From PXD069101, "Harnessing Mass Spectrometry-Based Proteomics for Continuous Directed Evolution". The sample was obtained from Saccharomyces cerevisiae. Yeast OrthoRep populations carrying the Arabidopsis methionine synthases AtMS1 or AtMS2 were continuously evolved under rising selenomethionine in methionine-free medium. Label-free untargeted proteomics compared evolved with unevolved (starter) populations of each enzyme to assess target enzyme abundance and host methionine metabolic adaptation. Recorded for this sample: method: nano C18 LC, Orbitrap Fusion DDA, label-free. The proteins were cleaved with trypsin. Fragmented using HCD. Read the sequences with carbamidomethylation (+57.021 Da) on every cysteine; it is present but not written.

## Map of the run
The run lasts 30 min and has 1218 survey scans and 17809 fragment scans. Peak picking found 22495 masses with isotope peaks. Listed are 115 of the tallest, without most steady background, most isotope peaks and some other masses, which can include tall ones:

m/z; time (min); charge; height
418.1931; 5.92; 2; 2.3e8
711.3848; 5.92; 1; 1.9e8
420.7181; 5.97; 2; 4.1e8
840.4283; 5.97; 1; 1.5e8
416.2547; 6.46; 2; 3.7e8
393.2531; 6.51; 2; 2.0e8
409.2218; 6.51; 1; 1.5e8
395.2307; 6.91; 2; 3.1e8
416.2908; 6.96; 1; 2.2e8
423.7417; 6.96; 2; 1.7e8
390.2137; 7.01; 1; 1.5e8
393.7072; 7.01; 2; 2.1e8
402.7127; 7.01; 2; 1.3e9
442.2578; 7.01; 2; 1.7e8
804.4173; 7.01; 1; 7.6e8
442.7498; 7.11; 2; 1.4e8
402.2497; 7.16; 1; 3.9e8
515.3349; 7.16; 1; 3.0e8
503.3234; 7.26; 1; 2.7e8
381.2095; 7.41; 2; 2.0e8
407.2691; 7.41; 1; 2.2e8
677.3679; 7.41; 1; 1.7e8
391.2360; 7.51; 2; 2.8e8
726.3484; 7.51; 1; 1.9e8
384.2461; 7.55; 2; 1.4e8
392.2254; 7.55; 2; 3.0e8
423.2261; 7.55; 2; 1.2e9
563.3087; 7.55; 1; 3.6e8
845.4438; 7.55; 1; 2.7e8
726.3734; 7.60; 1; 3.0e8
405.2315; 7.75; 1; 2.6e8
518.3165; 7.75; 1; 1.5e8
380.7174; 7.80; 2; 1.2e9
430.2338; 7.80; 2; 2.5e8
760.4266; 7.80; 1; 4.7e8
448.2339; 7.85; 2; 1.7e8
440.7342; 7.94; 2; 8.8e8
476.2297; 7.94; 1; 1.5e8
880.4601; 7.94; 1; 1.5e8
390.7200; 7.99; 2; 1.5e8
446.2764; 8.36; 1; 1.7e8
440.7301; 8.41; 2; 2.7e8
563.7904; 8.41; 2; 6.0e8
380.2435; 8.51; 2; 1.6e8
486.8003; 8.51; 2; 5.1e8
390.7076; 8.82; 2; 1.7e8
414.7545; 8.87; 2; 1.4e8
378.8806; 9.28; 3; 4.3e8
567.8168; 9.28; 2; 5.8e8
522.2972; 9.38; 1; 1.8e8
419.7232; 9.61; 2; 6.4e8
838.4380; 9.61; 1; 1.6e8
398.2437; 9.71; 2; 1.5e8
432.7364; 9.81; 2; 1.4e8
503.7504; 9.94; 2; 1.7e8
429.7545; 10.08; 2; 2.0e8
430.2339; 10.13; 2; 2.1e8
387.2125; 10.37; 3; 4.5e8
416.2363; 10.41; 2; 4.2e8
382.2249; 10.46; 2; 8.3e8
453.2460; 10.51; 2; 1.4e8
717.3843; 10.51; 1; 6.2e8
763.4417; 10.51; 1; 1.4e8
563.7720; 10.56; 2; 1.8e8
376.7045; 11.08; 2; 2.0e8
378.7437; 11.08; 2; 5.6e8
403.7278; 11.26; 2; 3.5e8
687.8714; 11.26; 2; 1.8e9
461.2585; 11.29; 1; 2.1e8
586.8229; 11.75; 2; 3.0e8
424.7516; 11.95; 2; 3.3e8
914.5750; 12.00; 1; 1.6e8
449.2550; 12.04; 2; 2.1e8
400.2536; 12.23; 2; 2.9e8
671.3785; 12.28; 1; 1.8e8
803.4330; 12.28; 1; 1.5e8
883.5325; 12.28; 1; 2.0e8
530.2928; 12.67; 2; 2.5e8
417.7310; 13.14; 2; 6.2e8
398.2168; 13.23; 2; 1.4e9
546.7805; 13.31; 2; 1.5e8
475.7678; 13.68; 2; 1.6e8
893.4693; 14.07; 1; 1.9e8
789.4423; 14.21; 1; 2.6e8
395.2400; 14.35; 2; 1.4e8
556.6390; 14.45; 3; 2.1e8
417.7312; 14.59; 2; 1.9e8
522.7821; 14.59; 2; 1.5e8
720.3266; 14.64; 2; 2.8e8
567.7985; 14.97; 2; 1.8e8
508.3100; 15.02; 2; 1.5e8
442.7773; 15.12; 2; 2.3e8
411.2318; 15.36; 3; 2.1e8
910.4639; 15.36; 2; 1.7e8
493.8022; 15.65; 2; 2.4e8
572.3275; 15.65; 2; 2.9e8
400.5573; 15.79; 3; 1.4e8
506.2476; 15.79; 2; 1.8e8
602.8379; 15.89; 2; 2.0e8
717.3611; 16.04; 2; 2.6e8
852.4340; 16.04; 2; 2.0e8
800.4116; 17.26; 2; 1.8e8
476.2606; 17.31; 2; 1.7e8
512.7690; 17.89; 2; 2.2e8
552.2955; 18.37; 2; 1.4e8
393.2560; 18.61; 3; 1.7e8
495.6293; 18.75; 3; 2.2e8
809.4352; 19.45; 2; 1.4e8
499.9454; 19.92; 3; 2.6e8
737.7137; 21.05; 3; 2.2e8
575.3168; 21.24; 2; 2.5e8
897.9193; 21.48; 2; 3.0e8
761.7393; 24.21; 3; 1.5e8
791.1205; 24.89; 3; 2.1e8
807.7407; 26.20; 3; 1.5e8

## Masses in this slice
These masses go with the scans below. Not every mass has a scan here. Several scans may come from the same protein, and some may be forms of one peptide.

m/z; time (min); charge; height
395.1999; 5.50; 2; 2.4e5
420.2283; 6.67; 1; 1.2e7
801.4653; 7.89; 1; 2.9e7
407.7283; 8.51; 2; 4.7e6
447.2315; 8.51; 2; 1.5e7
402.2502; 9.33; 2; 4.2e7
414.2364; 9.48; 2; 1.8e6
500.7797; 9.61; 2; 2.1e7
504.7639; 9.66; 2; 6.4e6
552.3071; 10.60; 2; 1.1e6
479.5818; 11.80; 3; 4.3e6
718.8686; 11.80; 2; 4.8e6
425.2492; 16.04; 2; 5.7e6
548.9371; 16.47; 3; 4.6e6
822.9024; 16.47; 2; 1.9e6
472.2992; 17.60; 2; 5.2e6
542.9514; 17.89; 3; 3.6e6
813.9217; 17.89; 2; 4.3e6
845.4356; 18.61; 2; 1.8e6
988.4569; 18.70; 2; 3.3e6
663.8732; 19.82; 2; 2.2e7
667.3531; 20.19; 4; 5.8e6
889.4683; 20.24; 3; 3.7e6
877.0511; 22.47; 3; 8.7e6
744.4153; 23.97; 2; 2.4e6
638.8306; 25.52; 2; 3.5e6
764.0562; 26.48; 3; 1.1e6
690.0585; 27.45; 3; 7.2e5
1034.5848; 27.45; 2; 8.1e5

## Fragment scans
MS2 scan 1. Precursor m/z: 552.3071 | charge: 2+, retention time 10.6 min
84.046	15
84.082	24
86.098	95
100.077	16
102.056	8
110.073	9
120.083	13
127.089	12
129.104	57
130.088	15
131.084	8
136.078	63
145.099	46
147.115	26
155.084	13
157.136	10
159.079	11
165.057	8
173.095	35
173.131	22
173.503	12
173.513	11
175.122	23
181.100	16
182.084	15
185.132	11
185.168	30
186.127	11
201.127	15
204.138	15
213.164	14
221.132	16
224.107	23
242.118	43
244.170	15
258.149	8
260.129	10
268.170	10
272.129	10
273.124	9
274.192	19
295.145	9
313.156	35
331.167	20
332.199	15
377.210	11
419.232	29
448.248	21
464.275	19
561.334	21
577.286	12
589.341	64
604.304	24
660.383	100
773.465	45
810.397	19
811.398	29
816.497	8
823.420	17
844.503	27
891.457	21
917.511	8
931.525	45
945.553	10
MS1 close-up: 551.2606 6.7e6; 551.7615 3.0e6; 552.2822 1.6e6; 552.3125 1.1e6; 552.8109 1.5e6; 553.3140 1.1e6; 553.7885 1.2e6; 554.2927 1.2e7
Fragment assignments: Q-NH3 immonium (84.05) | K-NH3 immonium (84.08) | L/I immonium (86.10) | y1-H2O (129.10) | y1-NH3 (130.09) | a2 (131.08) | y1 (147.12) | b2 (159.08) | b3-H2O (242.12) | y2-NH3 (258.15) | b3 (260.13) | internal SGQ (273.12) | b4-H2O (313.16) | b4 (331.17) | y3 (332.20) | y4 (419.23) | y10-H2O(2+) (464.28) | y6 (589.34) | y7 (660.38) | y8 (773.47) | y9 (844.50) | y10 (945.55)
Proposed peptides:
#1 ASTAIAGISGQK (prob. 90%)
From: Homoserine O-acetyltransferase (MET2, P08465)

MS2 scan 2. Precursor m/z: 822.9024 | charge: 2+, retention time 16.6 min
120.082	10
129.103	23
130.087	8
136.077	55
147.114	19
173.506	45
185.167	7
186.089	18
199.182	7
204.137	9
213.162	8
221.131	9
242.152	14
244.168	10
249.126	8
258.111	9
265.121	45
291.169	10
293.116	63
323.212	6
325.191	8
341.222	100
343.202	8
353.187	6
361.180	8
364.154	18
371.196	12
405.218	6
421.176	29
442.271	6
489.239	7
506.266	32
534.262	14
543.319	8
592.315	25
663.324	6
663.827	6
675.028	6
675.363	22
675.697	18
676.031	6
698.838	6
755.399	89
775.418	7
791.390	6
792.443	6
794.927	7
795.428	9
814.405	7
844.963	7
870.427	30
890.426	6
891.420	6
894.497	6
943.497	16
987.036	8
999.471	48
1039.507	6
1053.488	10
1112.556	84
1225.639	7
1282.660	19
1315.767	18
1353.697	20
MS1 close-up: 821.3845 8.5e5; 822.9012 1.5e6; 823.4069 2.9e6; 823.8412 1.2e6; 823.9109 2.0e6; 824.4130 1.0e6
Fragment assignments: F immonium (120.08) | y1-H2O (129.10) | y1-NH3 (130.09) | Y immonium (136.08) | y1 (147.11) | y2 (204.14) | a2 (221.13) | b2 (249.13) | y3 (291.17) | y6 (592.32) | y12(2+) (663.32) | y12(2+)+i (663.83) | y13(2+) (698.84) | b8 (890.43) | y9 (1039.51) | b9 (1053.49)
Proposed peptides:
#1 FTAGQTHFYPGFSGK (prob. 99%)
From: Protein transport protein SEC24 (SEC24, P40482)

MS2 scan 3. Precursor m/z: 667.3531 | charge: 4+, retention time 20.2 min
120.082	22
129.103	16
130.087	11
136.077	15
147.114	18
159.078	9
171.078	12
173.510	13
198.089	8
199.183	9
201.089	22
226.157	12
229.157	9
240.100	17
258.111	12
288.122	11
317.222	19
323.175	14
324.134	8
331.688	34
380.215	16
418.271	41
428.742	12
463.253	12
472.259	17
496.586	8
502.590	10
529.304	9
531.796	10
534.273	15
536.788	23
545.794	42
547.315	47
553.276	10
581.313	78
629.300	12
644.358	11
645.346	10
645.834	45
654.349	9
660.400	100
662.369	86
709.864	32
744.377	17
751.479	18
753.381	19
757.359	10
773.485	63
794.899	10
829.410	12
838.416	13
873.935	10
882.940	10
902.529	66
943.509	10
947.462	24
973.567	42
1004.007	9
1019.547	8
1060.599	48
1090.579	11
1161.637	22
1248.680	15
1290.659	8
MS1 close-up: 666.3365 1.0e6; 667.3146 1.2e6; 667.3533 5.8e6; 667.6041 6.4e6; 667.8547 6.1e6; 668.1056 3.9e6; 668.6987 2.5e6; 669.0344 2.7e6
Fragment assignments: F immonium (120.08) | y1-H2O (129.10) | y1-NH3 (130.09) | y1 (147.11) | internal SA (159.08) | internal AE (201.09) | b2 (226.16) | internal EQ-H2O (240.10) | internal EQ (258.11) | internal SAE (288.12) | y3 (317.22) | b6-NH3(2+) (323.18) | internal HAD (324.13) | b6(2+) (331.69) | b7(2+) (380.22) | y4 (418.27) | b8(2+) (428.74) | b9-H2O(2+) (463.25) | b9(2+) (472.26) | b14(3+) (502.59) | y5-H2O (529.30) | internal PIHAD (534.27) | b10-H2O(2+) (536.79) | b10(2+) (545.79) | y5 (547.32) | b11(2+) (581.31) | internal PPSFAE (629.30) | b6-H2O (644.36) | b6-NH3 (645.35) | b12(2+) (645.83) | y6 (660.40) | b6 (662.37) | b13(2+) (709.86) | b14-H2O(2+) (744.38) | b14(2+) (753.38) | y7 (773.49) | b15-H2O(2+) (794.90) | b16-H2O(2+) (838.42) | b17-H2O(2+) (873.94) | b17(2+) (882.94) | y8 (902.53) | b9 (943.51) | b18(2+) (947.46) | y9 (973.57) | b19(2+) (1004.01) | y10 (1060.60) | b10 (1090.58) | y12 (1248.68) | b12 (1290.66)
Proposed peptides:
#1 KPIHADPPSFAEQSTSAEILETGIK (prob. 99%)
From: ATP synthase subunit beta, mitochondrial (ATP2, P00830)

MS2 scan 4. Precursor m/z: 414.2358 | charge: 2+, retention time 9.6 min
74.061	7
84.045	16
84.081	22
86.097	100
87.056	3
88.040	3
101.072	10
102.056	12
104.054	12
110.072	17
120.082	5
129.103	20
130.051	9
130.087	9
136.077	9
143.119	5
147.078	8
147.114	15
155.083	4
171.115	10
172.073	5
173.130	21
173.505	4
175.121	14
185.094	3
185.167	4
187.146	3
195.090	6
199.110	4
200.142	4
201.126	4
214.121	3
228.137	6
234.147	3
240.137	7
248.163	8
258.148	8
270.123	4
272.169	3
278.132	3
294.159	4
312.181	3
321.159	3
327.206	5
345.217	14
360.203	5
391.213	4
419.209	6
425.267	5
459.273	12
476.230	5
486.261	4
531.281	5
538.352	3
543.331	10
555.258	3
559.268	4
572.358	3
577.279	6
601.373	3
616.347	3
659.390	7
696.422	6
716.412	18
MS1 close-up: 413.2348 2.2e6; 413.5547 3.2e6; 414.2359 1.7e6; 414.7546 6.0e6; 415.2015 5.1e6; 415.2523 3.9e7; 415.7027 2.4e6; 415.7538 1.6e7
Fragment assignments: T immonium (74.06) | L/I immonium (86.10) | M immonium (104.05) | H immonium (110.07) | y1 (175.12) | y2 (312.18) | y3 (425.27) | y4 (538.35) | y6 (696.42)
Proposed peptides:
#1 MGTLLHR (prob. 99%)
From: Coatomer subunit alpha (COP1, P53622)

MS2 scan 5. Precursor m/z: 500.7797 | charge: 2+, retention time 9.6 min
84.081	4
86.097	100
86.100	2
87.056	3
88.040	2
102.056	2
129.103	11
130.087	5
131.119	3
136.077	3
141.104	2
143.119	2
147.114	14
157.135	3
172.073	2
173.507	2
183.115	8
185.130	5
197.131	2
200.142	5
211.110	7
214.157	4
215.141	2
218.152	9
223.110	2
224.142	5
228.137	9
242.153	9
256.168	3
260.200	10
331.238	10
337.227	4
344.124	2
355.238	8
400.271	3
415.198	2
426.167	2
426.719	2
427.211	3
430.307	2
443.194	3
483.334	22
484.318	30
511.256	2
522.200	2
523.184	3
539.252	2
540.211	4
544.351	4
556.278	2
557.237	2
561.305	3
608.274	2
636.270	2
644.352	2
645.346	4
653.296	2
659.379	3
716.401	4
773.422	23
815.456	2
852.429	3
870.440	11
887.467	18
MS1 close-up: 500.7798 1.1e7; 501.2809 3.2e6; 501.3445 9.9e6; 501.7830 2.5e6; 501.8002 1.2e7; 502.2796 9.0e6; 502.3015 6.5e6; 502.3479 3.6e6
Fragment assignments: K-NH3 immonium (84.08) | L/I immonium (86.10) | N immonium (87.06) | D immonium (88.04) | y1-H2O (129.10) | y1-NH3 (130.09) | y1 (147.11) | internal LA-CO (157.14) | internal NG (172.07) | internal LA (185.13) | a2 (200.14) | b2-NH3 (211.11) | y2 (218.15) | b2 (228.14) | y3 (331.24) | internal NGGD (344.12) | y4 (430.31) | y5 (544.35) | b7-NH3 (653.30) | y6 (659.38) | y7 (716.40) | y8 (773.42) | y9-NH3 (870.44) | y9 (887.47)
Proposed peptides:
#1 INGGDNVLAK (prob. 99%)
From: Histidinol-phosphate aminotransferase (HIS5, P07172)

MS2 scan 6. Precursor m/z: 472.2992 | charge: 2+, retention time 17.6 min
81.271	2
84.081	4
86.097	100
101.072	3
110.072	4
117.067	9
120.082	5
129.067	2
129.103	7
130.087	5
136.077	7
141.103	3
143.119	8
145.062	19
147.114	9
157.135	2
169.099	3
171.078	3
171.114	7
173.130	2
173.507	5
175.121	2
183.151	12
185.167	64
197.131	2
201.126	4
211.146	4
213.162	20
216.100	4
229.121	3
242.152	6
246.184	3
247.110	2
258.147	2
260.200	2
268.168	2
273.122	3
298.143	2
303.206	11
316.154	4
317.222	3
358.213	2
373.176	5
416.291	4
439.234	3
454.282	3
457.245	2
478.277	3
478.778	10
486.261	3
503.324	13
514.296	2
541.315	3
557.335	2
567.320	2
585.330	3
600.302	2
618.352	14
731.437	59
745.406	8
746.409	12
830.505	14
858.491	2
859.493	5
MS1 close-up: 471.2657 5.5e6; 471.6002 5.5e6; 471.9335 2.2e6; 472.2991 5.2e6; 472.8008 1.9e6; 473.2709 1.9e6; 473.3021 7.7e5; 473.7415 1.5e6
Fragment assignments: K-NH3 immonium (84.08) | L/I immonium (86.10) | y1-H2O (129.10) | y1-NH3 (130.09) | internal LG-CO (143.12) | y1 (147.11) | internal LG (171.11) | internal SL-CO (173.13) | a2 (185.17) | internal SL (201.13) | b2 (213.16) | internal LD (229.12) | y2 (246.18) | internal SLG (258.15) | internal LDS-H2O (298.14) | y3 (303.21) | internal LDS (316.15) | internal DSLG (373.18) | y4 (416.29) | y5 (503.32) | y6 (618.35) | y7 (731.44) | y8 (830.51)
Proposed peptides:
#1 IVLDSLGVK (prob. 99%)
From: Homoserine O-acetyltransferase (MET2, P08465)
Probable co-eluting peptide: SGAGLAPLGFSHGLK, charge 3, m/z 471.27; its peaks: b2 (145.06) | b3 (216.10) | y2 (260.20) | b4 (273.12) | y3 (317.22) | y4 (454.28) | b6 (457.25) | y5 (541.32) | y7 (745.41) | y8 (858.49)

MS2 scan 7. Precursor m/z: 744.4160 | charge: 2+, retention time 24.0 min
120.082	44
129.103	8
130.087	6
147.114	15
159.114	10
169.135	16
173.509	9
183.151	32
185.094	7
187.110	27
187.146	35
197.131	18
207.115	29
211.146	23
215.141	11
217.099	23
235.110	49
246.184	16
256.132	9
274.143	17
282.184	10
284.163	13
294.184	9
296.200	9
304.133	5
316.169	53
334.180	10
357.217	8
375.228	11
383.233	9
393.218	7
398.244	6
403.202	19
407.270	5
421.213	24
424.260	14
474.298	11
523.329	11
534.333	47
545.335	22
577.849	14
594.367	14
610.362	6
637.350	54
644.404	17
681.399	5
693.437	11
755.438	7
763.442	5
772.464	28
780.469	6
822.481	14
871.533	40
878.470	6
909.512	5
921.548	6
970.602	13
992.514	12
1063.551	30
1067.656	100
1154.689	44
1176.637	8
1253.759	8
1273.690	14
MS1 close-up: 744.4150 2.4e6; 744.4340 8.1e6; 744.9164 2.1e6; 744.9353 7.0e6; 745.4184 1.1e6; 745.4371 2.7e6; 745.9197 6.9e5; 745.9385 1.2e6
Fragment assignments: F immonium (120.08) | y1-H2O (129.10) | y1-NH3 (130.09) | y1 (147.11) | a2 (187.15) | b2-H2O (197.13) | b2 (215.14) | internal PLA (282.18) | y2 (294.18) | y3 (407.27) | b6 (610.36) | y11(2+) (637.35) | y6 (763.44) | y7 (878.47) | y8 (992.51) | y9 (1063.55) | y10 (1176.64) | y11 (1273.69)
Proposed peptides:
#1 TLPLANDEVQLFK (prob. 99%)
From: Protein SLA2 (SLA2, P33338)

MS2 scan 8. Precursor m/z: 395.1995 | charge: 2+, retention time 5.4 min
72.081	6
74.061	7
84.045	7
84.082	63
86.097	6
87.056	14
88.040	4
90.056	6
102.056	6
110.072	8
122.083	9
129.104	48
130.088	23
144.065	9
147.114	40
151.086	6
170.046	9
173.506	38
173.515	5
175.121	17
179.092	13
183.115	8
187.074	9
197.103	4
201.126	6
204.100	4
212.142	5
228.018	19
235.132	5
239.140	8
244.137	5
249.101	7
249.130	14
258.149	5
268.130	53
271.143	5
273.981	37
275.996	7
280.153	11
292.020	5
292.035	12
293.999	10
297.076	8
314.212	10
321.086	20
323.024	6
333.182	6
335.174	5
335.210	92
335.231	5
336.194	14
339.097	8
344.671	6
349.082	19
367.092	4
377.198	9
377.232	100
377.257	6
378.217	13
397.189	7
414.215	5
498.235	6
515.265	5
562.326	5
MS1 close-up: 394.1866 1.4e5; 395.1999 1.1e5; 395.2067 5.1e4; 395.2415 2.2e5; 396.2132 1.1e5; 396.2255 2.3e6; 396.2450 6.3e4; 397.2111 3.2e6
Fragment assignments: none made
Proposed peptides: no reliable match

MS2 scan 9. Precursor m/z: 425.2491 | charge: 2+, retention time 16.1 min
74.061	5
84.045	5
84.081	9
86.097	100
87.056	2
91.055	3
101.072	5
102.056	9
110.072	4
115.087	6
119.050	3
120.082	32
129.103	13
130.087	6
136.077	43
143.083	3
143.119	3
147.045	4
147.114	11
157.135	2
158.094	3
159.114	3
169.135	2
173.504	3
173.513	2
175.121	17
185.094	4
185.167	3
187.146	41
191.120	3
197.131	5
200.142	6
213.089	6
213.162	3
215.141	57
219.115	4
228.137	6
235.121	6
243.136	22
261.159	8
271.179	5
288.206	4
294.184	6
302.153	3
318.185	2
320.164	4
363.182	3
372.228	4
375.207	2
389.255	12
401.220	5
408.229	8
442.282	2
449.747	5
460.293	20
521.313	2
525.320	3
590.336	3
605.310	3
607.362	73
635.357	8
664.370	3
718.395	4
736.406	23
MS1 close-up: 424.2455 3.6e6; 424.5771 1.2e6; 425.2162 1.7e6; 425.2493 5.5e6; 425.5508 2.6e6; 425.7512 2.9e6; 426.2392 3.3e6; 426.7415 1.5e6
Fragment assignments: T immonium (74.06) | E-H2O immonium (84.05) | L/I immonium (86.10) | E immonium (102.06) | F immonium (120.08) | y1-NH3 (158.09) | y1 (175.12) | internal FA-CO (191.12) | a2 (215.14) | internal FA (219.12) | b2 (243.14) | y2-NH3 (271.18) | y2 (288.21) | internal FAT-H2O (302.15) | internal FAT (320.16) | y3-NH3 (372.23) | y3 (389.26) | y4-H2O (442.28) | y4 (460.29) | y5-NH3 (590.34) | y5 (607.36) | y6-H2O (718.40) | y6 (736.41)
Proposed peptides:
#1 LEFATIR (prob. 90%)
#2 TLNIFNK (prob. 5%)
More than one peptide fits the precursor and some of the fragments.
From: Proteasome subunit alpha type-3 (PRE9, P23638)

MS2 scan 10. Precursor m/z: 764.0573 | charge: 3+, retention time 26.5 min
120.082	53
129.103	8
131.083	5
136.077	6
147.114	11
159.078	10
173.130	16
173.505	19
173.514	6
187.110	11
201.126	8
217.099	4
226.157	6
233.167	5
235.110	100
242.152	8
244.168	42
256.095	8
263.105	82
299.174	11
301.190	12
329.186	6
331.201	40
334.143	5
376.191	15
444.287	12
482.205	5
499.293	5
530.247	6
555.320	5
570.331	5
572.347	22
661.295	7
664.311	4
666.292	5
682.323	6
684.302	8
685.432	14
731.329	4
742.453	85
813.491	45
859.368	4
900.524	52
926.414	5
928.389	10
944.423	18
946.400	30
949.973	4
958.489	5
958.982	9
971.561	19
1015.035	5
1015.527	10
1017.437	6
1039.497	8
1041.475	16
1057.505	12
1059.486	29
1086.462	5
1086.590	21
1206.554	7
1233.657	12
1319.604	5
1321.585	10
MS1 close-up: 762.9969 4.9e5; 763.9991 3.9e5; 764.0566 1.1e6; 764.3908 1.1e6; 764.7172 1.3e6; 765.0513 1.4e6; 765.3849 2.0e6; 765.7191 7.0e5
Fragment assignments: F immonium (120.08) | y1-H2O (129.10) | internal AS-CO (131.08) | y1 (147.11) | internal AS (159.08) | internal SI-CO (173.13) | internal SI (201.13) | y2-H2O (226.16) | a2 (235.11) | internal IQ (242.15) | y2 (244.17) | b2 (263.11) | internal GIQ (299.17) | internal QLS (329.19) | y3 (331.20) | internal FDA (334.14) | b3 (376.19) | y4 (444.29) | y5-NH3 (555.32) | y5 (572.35) | y6 (685.43) | y7 (742.45) | y8 (813.49) | y9 (900.52) | b9-H2O (926.41) | b9 (944.42) | y10 (971.56) | b10-H2O (1039.50) | b10 (1057.51) | y11 (1086.59) | y12 (1233.66) | b12 (1319.60)
Proposed peptides:
#1 DFLGDTHASIFDASAGIQLSPK (prob. 99%)
From: Glyceraldehyde-3-phosphate dehydrogenase 1 (TDH1, P00360)

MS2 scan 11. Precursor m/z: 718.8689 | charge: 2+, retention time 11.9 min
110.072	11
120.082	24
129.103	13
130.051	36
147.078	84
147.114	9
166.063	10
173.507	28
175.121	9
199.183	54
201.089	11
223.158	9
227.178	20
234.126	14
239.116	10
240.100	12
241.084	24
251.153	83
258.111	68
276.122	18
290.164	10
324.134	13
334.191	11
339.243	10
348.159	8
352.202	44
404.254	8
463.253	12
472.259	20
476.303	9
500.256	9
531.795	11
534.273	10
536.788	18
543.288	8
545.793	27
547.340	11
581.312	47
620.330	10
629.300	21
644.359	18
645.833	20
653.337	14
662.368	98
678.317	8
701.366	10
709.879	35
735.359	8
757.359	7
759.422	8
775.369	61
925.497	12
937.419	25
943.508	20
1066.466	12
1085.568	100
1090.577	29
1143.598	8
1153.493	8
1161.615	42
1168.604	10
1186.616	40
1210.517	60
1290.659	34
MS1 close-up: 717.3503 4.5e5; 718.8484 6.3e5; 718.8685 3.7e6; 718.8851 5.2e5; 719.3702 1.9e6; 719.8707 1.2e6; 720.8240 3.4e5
Relative to scan 3, this peptide measures about 1229.66 Da lighter. Shared peaks include scan 3's b6, b9, b9(2+), b10, b10(2+), b11(2+), b12 and b12(2+).
Fragment assignments: H immonium (110.07) | F immonium (120.08) | y1-NH3 (130.05) | y1 (147.08) | internal AE (201.09) | internal IH-CO (223.16) | internal IH (251.15) | y2-H2O (258.11) | y2 (276.12) | internal HAD (324.13) | b3 (339.24) | internal FAE (348.16) | b9-H2O(2+) (463.25) | b9(2+) (472.26) | b4 (476.30) | internal PPSFA (500.26) | internal PIHAD (534.27) | b10-H2O(2+) (536.79) | b10(2+) (545.79) | b5 (547.34) | b11(2+) (581.31) | internal PPSFAE (629.30) | b6-H2O (644.36) | b12(2+) (645.83) | b6 (662.37) | y6 (678.32) | y7-H2O (757.36) | b7 (759.42) | y7 (775.37) | b9-H2O (925.50) | b9 (943.51) | b10 (1090.58) | b11-H2O (1143.60) | b11 (1161.62) | b12 (1290.66)
Proposed peptides:
#1 KPIHADPPSFAEQ (prob. 99%)
From: ATP synthase subunit beta, mitochondrial (ATP2, P00830)

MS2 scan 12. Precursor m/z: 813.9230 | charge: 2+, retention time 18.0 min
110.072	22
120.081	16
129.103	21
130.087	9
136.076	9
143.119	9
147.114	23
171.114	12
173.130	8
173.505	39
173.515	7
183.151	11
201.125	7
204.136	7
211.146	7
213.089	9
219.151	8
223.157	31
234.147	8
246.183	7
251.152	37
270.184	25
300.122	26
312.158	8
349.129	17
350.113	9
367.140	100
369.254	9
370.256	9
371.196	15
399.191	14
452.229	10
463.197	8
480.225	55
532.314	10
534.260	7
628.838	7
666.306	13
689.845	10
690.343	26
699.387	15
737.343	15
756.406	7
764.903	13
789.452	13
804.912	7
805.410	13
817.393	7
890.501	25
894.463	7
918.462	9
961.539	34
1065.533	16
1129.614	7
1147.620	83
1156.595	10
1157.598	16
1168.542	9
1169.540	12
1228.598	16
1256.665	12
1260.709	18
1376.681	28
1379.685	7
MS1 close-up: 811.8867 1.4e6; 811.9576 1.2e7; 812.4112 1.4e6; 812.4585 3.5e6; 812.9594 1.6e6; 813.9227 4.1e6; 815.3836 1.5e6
Fragment assignments: H immonium (110.07) | y1-H2O (129.10) | y1-NH3 (130.09) | internal AV-CO (143.12) | y1 (147.11) | internal AV (171.11) | internal SI-CO (173.13) | internal SI (201.13) | internal HI-CO (223.16) | y2 (246.18) | internal HI (251.15) | b3-H2O (349.13) | b3-NH3 (350.11) | b3 (367.14) | a4 (452.23) | b4-NH3 (463.20) | b4 (480.23) | y5 (532.31) | b5 (666.31) | y13(2+) (699.39) | b6 (737.34) | y14(2+) (756.41) | y8 (789.45) | p-H2O(2+) (804.91) | p-NH3(2+) (805.41) | y9 (890.50) | y10 (961.54) | y11-H2O (1129.61) | y11 (1147.62) | y12 (1260.71)
Proposed peptides:
#1 DNHIWATGSITNAVK (prob. 99%)
From: Nicotinate-nucleotide pyrophosphorylase [carboxylating] (BNA6, P43619)

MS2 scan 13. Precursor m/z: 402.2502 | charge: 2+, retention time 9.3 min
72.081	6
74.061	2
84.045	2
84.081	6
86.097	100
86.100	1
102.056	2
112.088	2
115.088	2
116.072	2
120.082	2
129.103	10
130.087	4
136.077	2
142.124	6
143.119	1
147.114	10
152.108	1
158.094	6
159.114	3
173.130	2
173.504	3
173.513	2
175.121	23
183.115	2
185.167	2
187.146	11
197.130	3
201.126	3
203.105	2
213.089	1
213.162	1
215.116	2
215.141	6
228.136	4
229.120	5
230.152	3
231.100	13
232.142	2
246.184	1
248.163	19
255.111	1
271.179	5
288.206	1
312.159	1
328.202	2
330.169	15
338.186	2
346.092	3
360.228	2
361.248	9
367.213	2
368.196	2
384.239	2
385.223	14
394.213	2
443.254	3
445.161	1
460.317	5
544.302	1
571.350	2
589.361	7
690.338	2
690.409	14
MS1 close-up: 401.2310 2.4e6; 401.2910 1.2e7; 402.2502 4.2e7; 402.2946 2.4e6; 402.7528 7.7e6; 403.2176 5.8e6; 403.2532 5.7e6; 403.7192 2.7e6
Fragment assignments: V immonium (72.08) | T immonium (74.06) | E-H2O immonium (84.05) | K-NH3 immonium (84.08) | L/I immonium (86.10) | E immonium (102.06) | y1-H2O (129.10) | y1-NH3 (130.09) | y1 (147.11) | internal VI-CO (185.17) | a2 (187.15) | b2-H2O (197.13) | internal EV-CO (201.13) | internal TE-CO (203.11) | internal TE-H2O (213.09) | internal VI (213.16) | b2 (215.14) | internal EV (229.12) | y2-H2O (230.15) | internal TE (231.10) | y2 (248.16) | internal TEV-H2O (312.16) | internal TEV (330.17) | y3 (361.25) | b4 (443.25) | y4 (460.32) | y5-H2O (571.35) | y5 (589.36) | y6 (690.41)
Proposed peptides:
#1 ITEVITK (prob. 99%)
From: Eukaryotic translation initiation factor 2 subunit alpha (SUI2, P20459) (or a close relative)

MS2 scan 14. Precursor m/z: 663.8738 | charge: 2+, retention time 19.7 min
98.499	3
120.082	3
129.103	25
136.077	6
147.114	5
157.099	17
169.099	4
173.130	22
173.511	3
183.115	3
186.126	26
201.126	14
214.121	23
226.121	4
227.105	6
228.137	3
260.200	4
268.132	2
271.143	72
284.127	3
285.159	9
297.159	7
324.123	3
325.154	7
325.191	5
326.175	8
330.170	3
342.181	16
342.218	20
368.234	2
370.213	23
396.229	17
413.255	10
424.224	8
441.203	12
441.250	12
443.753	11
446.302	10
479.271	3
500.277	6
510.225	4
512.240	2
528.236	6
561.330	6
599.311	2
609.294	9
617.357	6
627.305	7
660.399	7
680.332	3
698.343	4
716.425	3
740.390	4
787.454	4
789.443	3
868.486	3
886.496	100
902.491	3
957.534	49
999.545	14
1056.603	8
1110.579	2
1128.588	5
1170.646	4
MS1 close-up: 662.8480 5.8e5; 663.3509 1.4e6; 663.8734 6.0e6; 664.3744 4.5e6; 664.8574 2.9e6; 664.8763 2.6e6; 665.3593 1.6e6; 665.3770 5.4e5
Fragment assignments: a2 (129.10) | y1 (147.11) | b2 (157.10) | internal AP (169.10) | internal VN-CO (186.13) | internal VN (214.12) | internal PE (227.11) | y2 (260.20) | b3 (271.14) | internal NVA (285.16) | internal PEV (326.18) | a4 (342.22) | b4 (370.21) | a5 (413.26) | b5-NH3 (424.22) | internal PEVD (441.20) | b5 (441.25) | y8(2+) (443.75) | y4 (446.30) | y9(2+) (479.27) | internal PEVDS (528.24) | y5 (561.33) | internal PEVDSV (627.31) | y6 (660.40) | y7 (789.44) | y8-H2O (868.49) | y8 (886.50) | y9 (957.53) | y10 (1056.60) | y11 (1170.65)
Proposed peptides:
#1 GVNVAPEVDSVLK (prob. 99%)
From: Glucose-6-phosphate isomerase (PGI1, P12709)

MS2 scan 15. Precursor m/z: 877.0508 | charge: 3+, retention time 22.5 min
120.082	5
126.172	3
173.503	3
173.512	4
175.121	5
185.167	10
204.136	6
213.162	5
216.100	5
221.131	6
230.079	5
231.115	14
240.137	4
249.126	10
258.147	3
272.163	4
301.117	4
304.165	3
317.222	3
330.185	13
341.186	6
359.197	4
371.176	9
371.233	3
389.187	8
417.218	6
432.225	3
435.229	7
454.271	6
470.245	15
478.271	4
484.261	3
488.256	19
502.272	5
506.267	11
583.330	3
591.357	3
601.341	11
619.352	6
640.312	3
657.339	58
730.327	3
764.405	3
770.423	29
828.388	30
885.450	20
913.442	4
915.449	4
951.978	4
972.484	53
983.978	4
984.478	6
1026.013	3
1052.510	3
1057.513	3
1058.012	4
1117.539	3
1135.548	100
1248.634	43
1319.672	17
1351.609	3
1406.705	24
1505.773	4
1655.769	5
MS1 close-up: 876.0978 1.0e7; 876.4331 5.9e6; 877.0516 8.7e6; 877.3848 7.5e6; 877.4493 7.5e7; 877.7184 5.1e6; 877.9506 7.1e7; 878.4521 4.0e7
Fragment assignments: F immonium (120.08) | y2 (204.14) | b2 (216.10) | y3 (317.22) | y11(2+) (730.33) | y13(2+) (828.39) | y15(2+) (913.44) | y7 (915.45) | y8 (1052.51) | y13 (1655.77)
Proposed peptides:
#1 TNDDNDEGIPVDEYHFCQYLGK (prob. 90%)
From: Glucan 1,3-beta-glucosidase I/II (EXG1, P23776)

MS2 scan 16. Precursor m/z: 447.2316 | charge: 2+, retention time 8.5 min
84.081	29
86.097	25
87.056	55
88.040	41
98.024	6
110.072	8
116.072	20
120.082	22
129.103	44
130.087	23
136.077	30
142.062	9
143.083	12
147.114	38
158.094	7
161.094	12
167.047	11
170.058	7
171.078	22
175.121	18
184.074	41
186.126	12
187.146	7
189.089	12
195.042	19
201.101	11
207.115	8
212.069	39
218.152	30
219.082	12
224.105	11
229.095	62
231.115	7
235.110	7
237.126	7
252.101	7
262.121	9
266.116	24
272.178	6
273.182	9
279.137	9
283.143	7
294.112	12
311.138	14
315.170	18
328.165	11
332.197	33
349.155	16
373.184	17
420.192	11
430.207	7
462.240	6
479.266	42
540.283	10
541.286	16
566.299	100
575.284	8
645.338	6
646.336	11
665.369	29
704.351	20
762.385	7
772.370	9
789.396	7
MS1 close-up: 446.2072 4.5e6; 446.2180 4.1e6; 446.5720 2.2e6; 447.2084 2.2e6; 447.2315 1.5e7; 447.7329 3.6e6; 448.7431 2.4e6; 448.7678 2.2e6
Fragment assignments: K-NH3 immonium (84.08) | a1 (87.06) | F immonium (120.08) | y1-H2O (129.10) | y1-NH3 (130.09) | y1 (147.11) | a2 (201.10) | internal SF-CO (207.12) | b2-NH3 (212.07) | y2 (218.15) | b2 (229.10) | internal SF (235.11) | internal FN (262.12) | b3-NH3 (311.14) | y3-NH3 (315.17) | b3 (328.17) | y3 (332.20) | internal SFN (349.16) | internal SFNA (420.19) | y4-NH3 (462.24) | y4 (479.27) | y5 (566.30) | y6 (665.37) | y7-NH3 (762.39)
Proposed peptides:
#1 NNVSFNAK (prob. 99%)
From: Fatty acid synthase subunit beta (FAS1, P07149)

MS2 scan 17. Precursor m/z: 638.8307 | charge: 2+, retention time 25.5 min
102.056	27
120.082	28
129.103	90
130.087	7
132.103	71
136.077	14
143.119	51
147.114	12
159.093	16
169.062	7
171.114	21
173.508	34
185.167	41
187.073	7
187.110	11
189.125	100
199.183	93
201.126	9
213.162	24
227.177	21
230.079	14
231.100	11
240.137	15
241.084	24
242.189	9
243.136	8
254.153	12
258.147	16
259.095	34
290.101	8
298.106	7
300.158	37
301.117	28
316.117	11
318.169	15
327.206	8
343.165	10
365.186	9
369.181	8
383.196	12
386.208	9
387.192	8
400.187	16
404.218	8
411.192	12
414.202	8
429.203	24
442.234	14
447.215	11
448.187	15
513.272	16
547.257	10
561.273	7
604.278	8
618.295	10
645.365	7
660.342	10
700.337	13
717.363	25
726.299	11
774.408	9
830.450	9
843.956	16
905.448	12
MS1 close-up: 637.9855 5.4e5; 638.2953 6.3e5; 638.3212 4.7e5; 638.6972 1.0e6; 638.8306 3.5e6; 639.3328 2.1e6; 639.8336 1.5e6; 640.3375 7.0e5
Fragment assignments: E immonium (102.06) | F immonium (120.08) | y1 (132.10) | y2-H2O (171.11) | a2 (185.17) | y2 (189.13) | b2 (213.16) | internal EEG-H2O (298.11) | y3-H2O (300.16) | internal NDA (301.12) | internal EEG (316.12) | y3 (318.17) | b3 (327.21) | internal IND (343.17) | internal INDA (414.20) | y4-H2O (429.20) | b4 (442.23) | y4 (447.22) | internal NDAF (448.19) | b5 (513.27) | b6 (660.34) | b7-NH3 (700.34) | b7 (717.36) | b8 (830.45)
Proposed peptides:
#1 VINDAFGIEEGL (prob. 99%)
From: Glyceraldehyde-3-phosphate dehydrogenase 3 (TDH3, P00359) (or a close relative)

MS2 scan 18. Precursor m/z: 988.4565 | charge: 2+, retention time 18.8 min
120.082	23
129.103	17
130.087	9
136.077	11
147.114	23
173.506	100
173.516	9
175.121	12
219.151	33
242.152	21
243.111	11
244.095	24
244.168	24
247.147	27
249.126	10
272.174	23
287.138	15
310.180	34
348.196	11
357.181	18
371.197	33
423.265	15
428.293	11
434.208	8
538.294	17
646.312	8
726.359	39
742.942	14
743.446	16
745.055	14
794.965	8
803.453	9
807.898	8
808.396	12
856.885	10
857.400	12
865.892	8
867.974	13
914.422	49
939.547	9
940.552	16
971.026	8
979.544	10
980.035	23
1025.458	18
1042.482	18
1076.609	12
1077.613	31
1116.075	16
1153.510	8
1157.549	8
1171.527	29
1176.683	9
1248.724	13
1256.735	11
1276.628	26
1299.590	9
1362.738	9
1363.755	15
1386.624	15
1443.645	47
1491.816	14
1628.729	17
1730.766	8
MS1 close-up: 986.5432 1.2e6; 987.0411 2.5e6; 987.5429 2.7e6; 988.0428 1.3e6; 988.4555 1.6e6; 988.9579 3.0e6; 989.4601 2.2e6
Fragment assignments: F immonium (120.08) | y1-H2O (129.10) | y1-NH3 (130.09) | Y immonium (136.08) | y1 (147.11) | a2 (219.15) | internal GQG (243.11) | b2 (247.15) | internal FT (249.13) | internal TGQ (287.14) | y2 (310.18) | b3 (348.20) | y3 (423.27) | internal FTGQ (434.21) | y4 (538.29) | y6 (726.36) | y16-NH3(2+) (856.89) | y7 (857.40) | y8 (914.42) | y9-NH3 (1025.46) | y9 (1042.48) | y10-H2O (1153.51) | y10 (1171.53) | y11 (1299.59) | y12 (1386.62) | y13 (1443.65) | y15 (1628.73)
Proposed peptides:
#1 VFTGQGSQEQGMGMDLYK (prob. 99%)
From: Fatty acid synthase subunit beta (FAS1, P07149)

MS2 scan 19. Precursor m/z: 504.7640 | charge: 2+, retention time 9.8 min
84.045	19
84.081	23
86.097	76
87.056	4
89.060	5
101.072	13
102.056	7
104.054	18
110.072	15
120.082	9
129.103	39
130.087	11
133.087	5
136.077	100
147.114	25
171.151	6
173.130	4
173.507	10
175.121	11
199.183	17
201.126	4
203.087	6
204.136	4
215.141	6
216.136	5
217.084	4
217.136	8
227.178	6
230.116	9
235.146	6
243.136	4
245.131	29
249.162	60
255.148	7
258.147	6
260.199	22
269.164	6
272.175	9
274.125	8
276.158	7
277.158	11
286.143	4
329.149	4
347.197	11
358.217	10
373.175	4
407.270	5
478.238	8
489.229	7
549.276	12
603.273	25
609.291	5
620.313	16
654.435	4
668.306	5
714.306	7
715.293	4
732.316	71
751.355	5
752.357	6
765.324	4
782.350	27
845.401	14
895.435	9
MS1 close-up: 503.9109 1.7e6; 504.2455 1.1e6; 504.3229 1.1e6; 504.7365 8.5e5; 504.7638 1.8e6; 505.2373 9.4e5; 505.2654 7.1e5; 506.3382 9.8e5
Fragment assignments: E-H2O immonium (84.05) | L/I immonium (86.10) | N immonium (87.06) | E immonium (102.06) | Y immonium (136.08) | y1 (175.12) | a2 (199.18) | b2 (227.18) | y5 (668.31) | y6-NH3 (765.32) | y6 (782.35) | y7 (895.44)
Proposed peptides:
#1 ILNNESYR (prob. 98%)
From: Protein transport protein SEC24 (SEC24, P40482)

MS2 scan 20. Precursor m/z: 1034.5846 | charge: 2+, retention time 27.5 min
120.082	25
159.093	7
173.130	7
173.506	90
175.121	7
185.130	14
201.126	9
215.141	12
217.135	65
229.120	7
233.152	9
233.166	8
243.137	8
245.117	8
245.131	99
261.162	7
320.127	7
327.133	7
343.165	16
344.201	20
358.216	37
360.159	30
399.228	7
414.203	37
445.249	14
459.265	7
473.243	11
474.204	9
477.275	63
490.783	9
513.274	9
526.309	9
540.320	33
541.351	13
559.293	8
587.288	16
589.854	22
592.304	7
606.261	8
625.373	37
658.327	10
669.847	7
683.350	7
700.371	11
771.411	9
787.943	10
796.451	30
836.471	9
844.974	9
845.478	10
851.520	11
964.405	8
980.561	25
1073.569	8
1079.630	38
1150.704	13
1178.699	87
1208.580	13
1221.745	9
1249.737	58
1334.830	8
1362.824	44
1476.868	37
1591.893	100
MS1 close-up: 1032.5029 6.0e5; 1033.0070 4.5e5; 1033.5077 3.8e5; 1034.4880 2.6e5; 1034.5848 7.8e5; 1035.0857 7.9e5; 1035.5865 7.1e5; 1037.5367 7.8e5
Fragment assignments: F immonium (120.08) | internal LS-CO (173.13) | b2 (185.13) | internal LS (201.13) | y2-H2O (215.14) | internal PF-CO (217.14) | internal VE (229.12) | y2 (233.15) | internal FI-CO (233.17) | internal PF (245.13) | internal FI (261.16) | internal NDP (327.13) | internal NVE (343.17) | internal PFI (358.22) | internal DPF (360.16) | internal EVVA (399.23) | internal ALND (414.20) | y4-H2O (459.27) | internal DPFI (473.24) | internal NDPF (474.20) | y4 (477.28) | b9(2+) (490.78) | b10(2+) (540.32) | b5 (541.35) | b11(2+) (589.85) | y5 (592.30) | b12(2+) (625.37) | b15-NH3(2+) (787.94) | b15(2+) (796.45) | b16-NH3(2+) (836.47) | b16(2+) (844.97) | b16(2+)+i (845.48) | b8 (851.52) | b9 (980.56) | b10 (1079.63) | a11 (1150.70) | b11 (1178.70) | a12 (1221.75) | b12 (1249.74) | a13 (1334.83) | b13 (1362.82) | b14 (1476.87) | b15 (1591.89)
Proposed peptides:
#1 IALSRPNVEVVALNDPFIT (prob. 99%)
From: Glyceraldehyde-3-phosphate dehydrogenase 3 (TDH3, P00359)

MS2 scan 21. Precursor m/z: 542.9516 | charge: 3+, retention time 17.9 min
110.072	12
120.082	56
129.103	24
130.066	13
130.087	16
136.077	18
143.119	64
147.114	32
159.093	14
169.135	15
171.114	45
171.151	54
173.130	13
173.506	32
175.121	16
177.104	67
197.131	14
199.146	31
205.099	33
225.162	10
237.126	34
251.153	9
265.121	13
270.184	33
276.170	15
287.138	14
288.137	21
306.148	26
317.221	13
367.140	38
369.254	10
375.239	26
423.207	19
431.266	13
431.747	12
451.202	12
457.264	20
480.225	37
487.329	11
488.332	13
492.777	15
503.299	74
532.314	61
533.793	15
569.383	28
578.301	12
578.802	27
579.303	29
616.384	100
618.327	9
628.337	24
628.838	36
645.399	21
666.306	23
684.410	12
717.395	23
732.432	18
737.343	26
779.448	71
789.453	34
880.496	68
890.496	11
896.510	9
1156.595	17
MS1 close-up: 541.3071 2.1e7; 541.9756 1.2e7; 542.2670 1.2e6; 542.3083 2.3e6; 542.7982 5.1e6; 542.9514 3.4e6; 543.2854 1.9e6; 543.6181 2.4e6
Same neutral mass as scan 12, in a different charge state and at about the same time. Shared peaks include scan 12's b3, b4, b5, b6, y1, y5, y8 and y9.
Fragment assignments: H immonium (110.07) | y1-H2O (129.10) | y1-NH3 (130.09) | y1 (147.11) | W immonium (159.09) | internal TNA (287.14) | y3 (317.22) | b3 (367.14) | y4 (431.27) | b4 (480.23) | y5 (532.31) | y6 (645.40) | b5 (666.31) | y7 (732.43) | b6 (737.34) | y8 (789.45) | y9 (890.50)
Proposed peptides:
#1 DNHIWATGSITNAVK (prob. 99%)
From: Nicotinate-nucleotide pyrophosphorylase [carboxylating] (BNA6, P43619)

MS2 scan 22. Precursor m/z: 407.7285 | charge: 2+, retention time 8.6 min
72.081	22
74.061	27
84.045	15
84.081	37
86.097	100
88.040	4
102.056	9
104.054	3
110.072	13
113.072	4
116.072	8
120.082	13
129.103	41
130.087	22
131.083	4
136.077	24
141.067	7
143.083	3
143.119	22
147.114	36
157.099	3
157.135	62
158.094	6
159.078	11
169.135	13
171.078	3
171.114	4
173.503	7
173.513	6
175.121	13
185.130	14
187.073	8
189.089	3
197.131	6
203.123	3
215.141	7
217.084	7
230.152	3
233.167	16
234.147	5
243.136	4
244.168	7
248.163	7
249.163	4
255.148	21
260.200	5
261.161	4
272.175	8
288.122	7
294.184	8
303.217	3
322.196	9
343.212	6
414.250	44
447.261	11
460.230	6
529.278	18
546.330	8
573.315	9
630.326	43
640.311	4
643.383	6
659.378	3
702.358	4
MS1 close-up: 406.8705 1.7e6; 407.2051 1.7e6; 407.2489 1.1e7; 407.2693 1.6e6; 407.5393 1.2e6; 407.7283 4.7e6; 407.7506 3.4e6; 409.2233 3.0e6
Fragment assignments: T immonium (74.06) | L/I immonium (86.10) | D immonium (88.04) | a2 (157.14) | y1-NH3 (158.09) | y1 (175.12) | b2 (185.13) | y2-NH3 (255.15) | y2 (272.18) | internal TDA (288.12) | y3 (343.21) | y4 (414.25) | y5 (529.28) | y6 (630.33)
Proposed peptides:
#1 AITDAAPR (prob. 99%)
From: Homoserine O-acetyltransferase (MET2, P08465)

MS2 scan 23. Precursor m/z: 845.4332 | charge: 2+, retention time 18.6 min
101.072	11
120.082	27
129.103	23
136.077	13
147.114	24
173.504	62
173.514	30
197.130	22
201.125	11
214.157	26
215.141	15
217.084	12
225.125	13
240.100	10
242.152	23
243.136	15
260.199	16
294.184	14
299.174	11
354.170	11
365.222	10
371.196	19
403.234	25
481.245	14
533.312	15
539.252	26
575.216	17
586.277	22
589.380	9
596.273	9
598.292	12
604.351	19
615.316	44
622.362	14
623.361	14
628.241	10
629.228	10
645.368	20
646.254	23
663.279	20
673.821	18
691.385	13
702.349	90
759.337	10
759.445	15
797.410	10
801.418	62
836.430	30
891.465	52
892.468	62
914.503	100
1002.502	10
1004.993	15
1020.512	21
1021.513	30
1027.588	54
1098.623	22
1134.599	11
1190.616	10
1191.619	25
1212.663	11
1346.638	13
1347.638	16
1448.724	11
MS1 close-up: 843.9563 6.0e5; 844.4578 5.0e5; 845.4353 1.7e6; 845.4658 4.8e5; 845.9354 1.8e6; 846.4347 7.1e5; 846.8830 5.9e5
Fragment assignments: F immonium (120.08) | y1-H2O (129.10) | y1 (147.11) | y2-NH3 (201.13) | b2 (217.08) | internal NAI (299.17) | y5 (403.23) | b5-NH3 (575.22) | y7-NH3 (598.29) | y7 (615.32) | b6-NH3 (646.25) | b6 (663.28) | y8 (702.35) | b7-NH3 (759.34) | y9 (801.42) | p-H2O(2+) (836.43) | y10 (914.50) | y11 (1027.59) | y12 (1098.62) | y13 (1212.66)
Proposed peptides:
#1 TDFNNAILVSPDAGGAK (prob. 99%)
From: Ribose-phosphate pyrophosphokinase 2 (PRS2, P38620)

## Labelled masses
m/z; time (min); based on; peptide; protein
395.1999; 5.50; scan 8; unknown; -
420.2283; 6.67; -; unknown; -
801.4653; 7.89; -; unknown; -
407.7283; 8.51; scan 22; AITDAAPR; MET2
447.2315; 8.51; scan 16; NNVSFNAK; FAS1
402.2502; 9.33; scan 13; ITEVITK; SUI2 (or a close relative)
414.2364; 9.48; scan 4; MGTLLHR; COP1
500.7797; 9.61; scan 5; INGGDNVLAK; HIS5
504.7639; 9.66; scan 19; ILNNESYR; SEC24
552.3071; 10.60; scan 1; ASTAIAGISGQK; MET2
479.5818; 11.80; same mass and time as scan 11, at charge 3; KPIHADPPSFAEQ; ATP2
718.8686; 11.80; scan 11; KPIHADPPSFAEQ; ATP2
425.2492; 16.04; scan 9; LEFATIR; PRE9
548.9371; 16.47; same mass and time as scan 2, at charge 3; FTAGQTHFYPGFSGK; SEC24
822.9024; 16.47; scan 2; FTAGQTHFYPGFSGK; SEC24
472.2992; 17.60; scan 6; IVLDSLGVK; MET2
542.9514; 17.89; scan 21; DNHIWATGSITNAVK; BNA6
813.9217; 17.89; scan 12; DNHIWATGSITNAVK; BNA6
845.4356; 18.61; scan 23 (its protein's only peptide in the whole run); TDFNNAILVSPDAGGAK; PRS2 (rests on one peptide)
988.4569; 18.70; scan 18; VFTGQGSQEQGMGMDLYK; FAS1
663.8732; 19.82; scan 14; GVNVAPEVDSVLK; PGI1
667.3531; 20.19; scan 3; KPIHADPPSFAEQSTSAEILETGIK; ATP2
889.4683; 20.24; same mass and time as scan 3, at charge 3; KPIHADPPSFAEQSTSAEILETGIK; ATP2
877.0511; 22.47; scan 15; TNDDNDEGIPVDEYHFCQYLGK; EXG1
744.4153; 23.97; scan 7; TLPLANDEVQLFK; SLA2
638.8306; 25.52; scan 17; VINDAFGIEEGL; TDH3 (or a close relative)
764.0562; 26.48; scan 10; DFLGDTHASIFDASAGIQLSPK; TDH1
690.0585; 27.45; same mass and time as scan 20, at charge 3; IALSRPNVEVVALNDPFIT; TDH3
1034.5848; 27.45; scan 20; IALSRPNVEVVALNDPFIT; TDH3

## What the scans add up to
- Scans 1, 6 and 22: 3 peptides of Homoserine O-acetyltransferase (MET2, P08465). These scans cover residues 145-153, 289-300 and 454-461 of its 486 residues.
- Scans 2 and 19: 2 peptides of Protein transport protein SEC24 (SEC24, P40482). These scans cover residues 518-532 and 907-914 of its 926 residues.
- Scans 3 and 11: 2 peptides of ATP synthase subunit beta, mitochondrial (ATP2, P00830). These scans cover residues 148-172 of its 511 residues.
- Scans 16 and 18: 2 peptides of Fatty acid synthase subunit beta (FAS1, P07149). These scans cover residues 446-453 and 1665-1682 of its 2051 residues.
- Scans 17 and 20: 2 peptides of Glyceraldehyde-3-phosphate dehydrogenase 3 (TDH3, P00359). These scans cover residues 19-37 and 161-172 of its 332 residues. 1 of the peptides could also come from a close relative.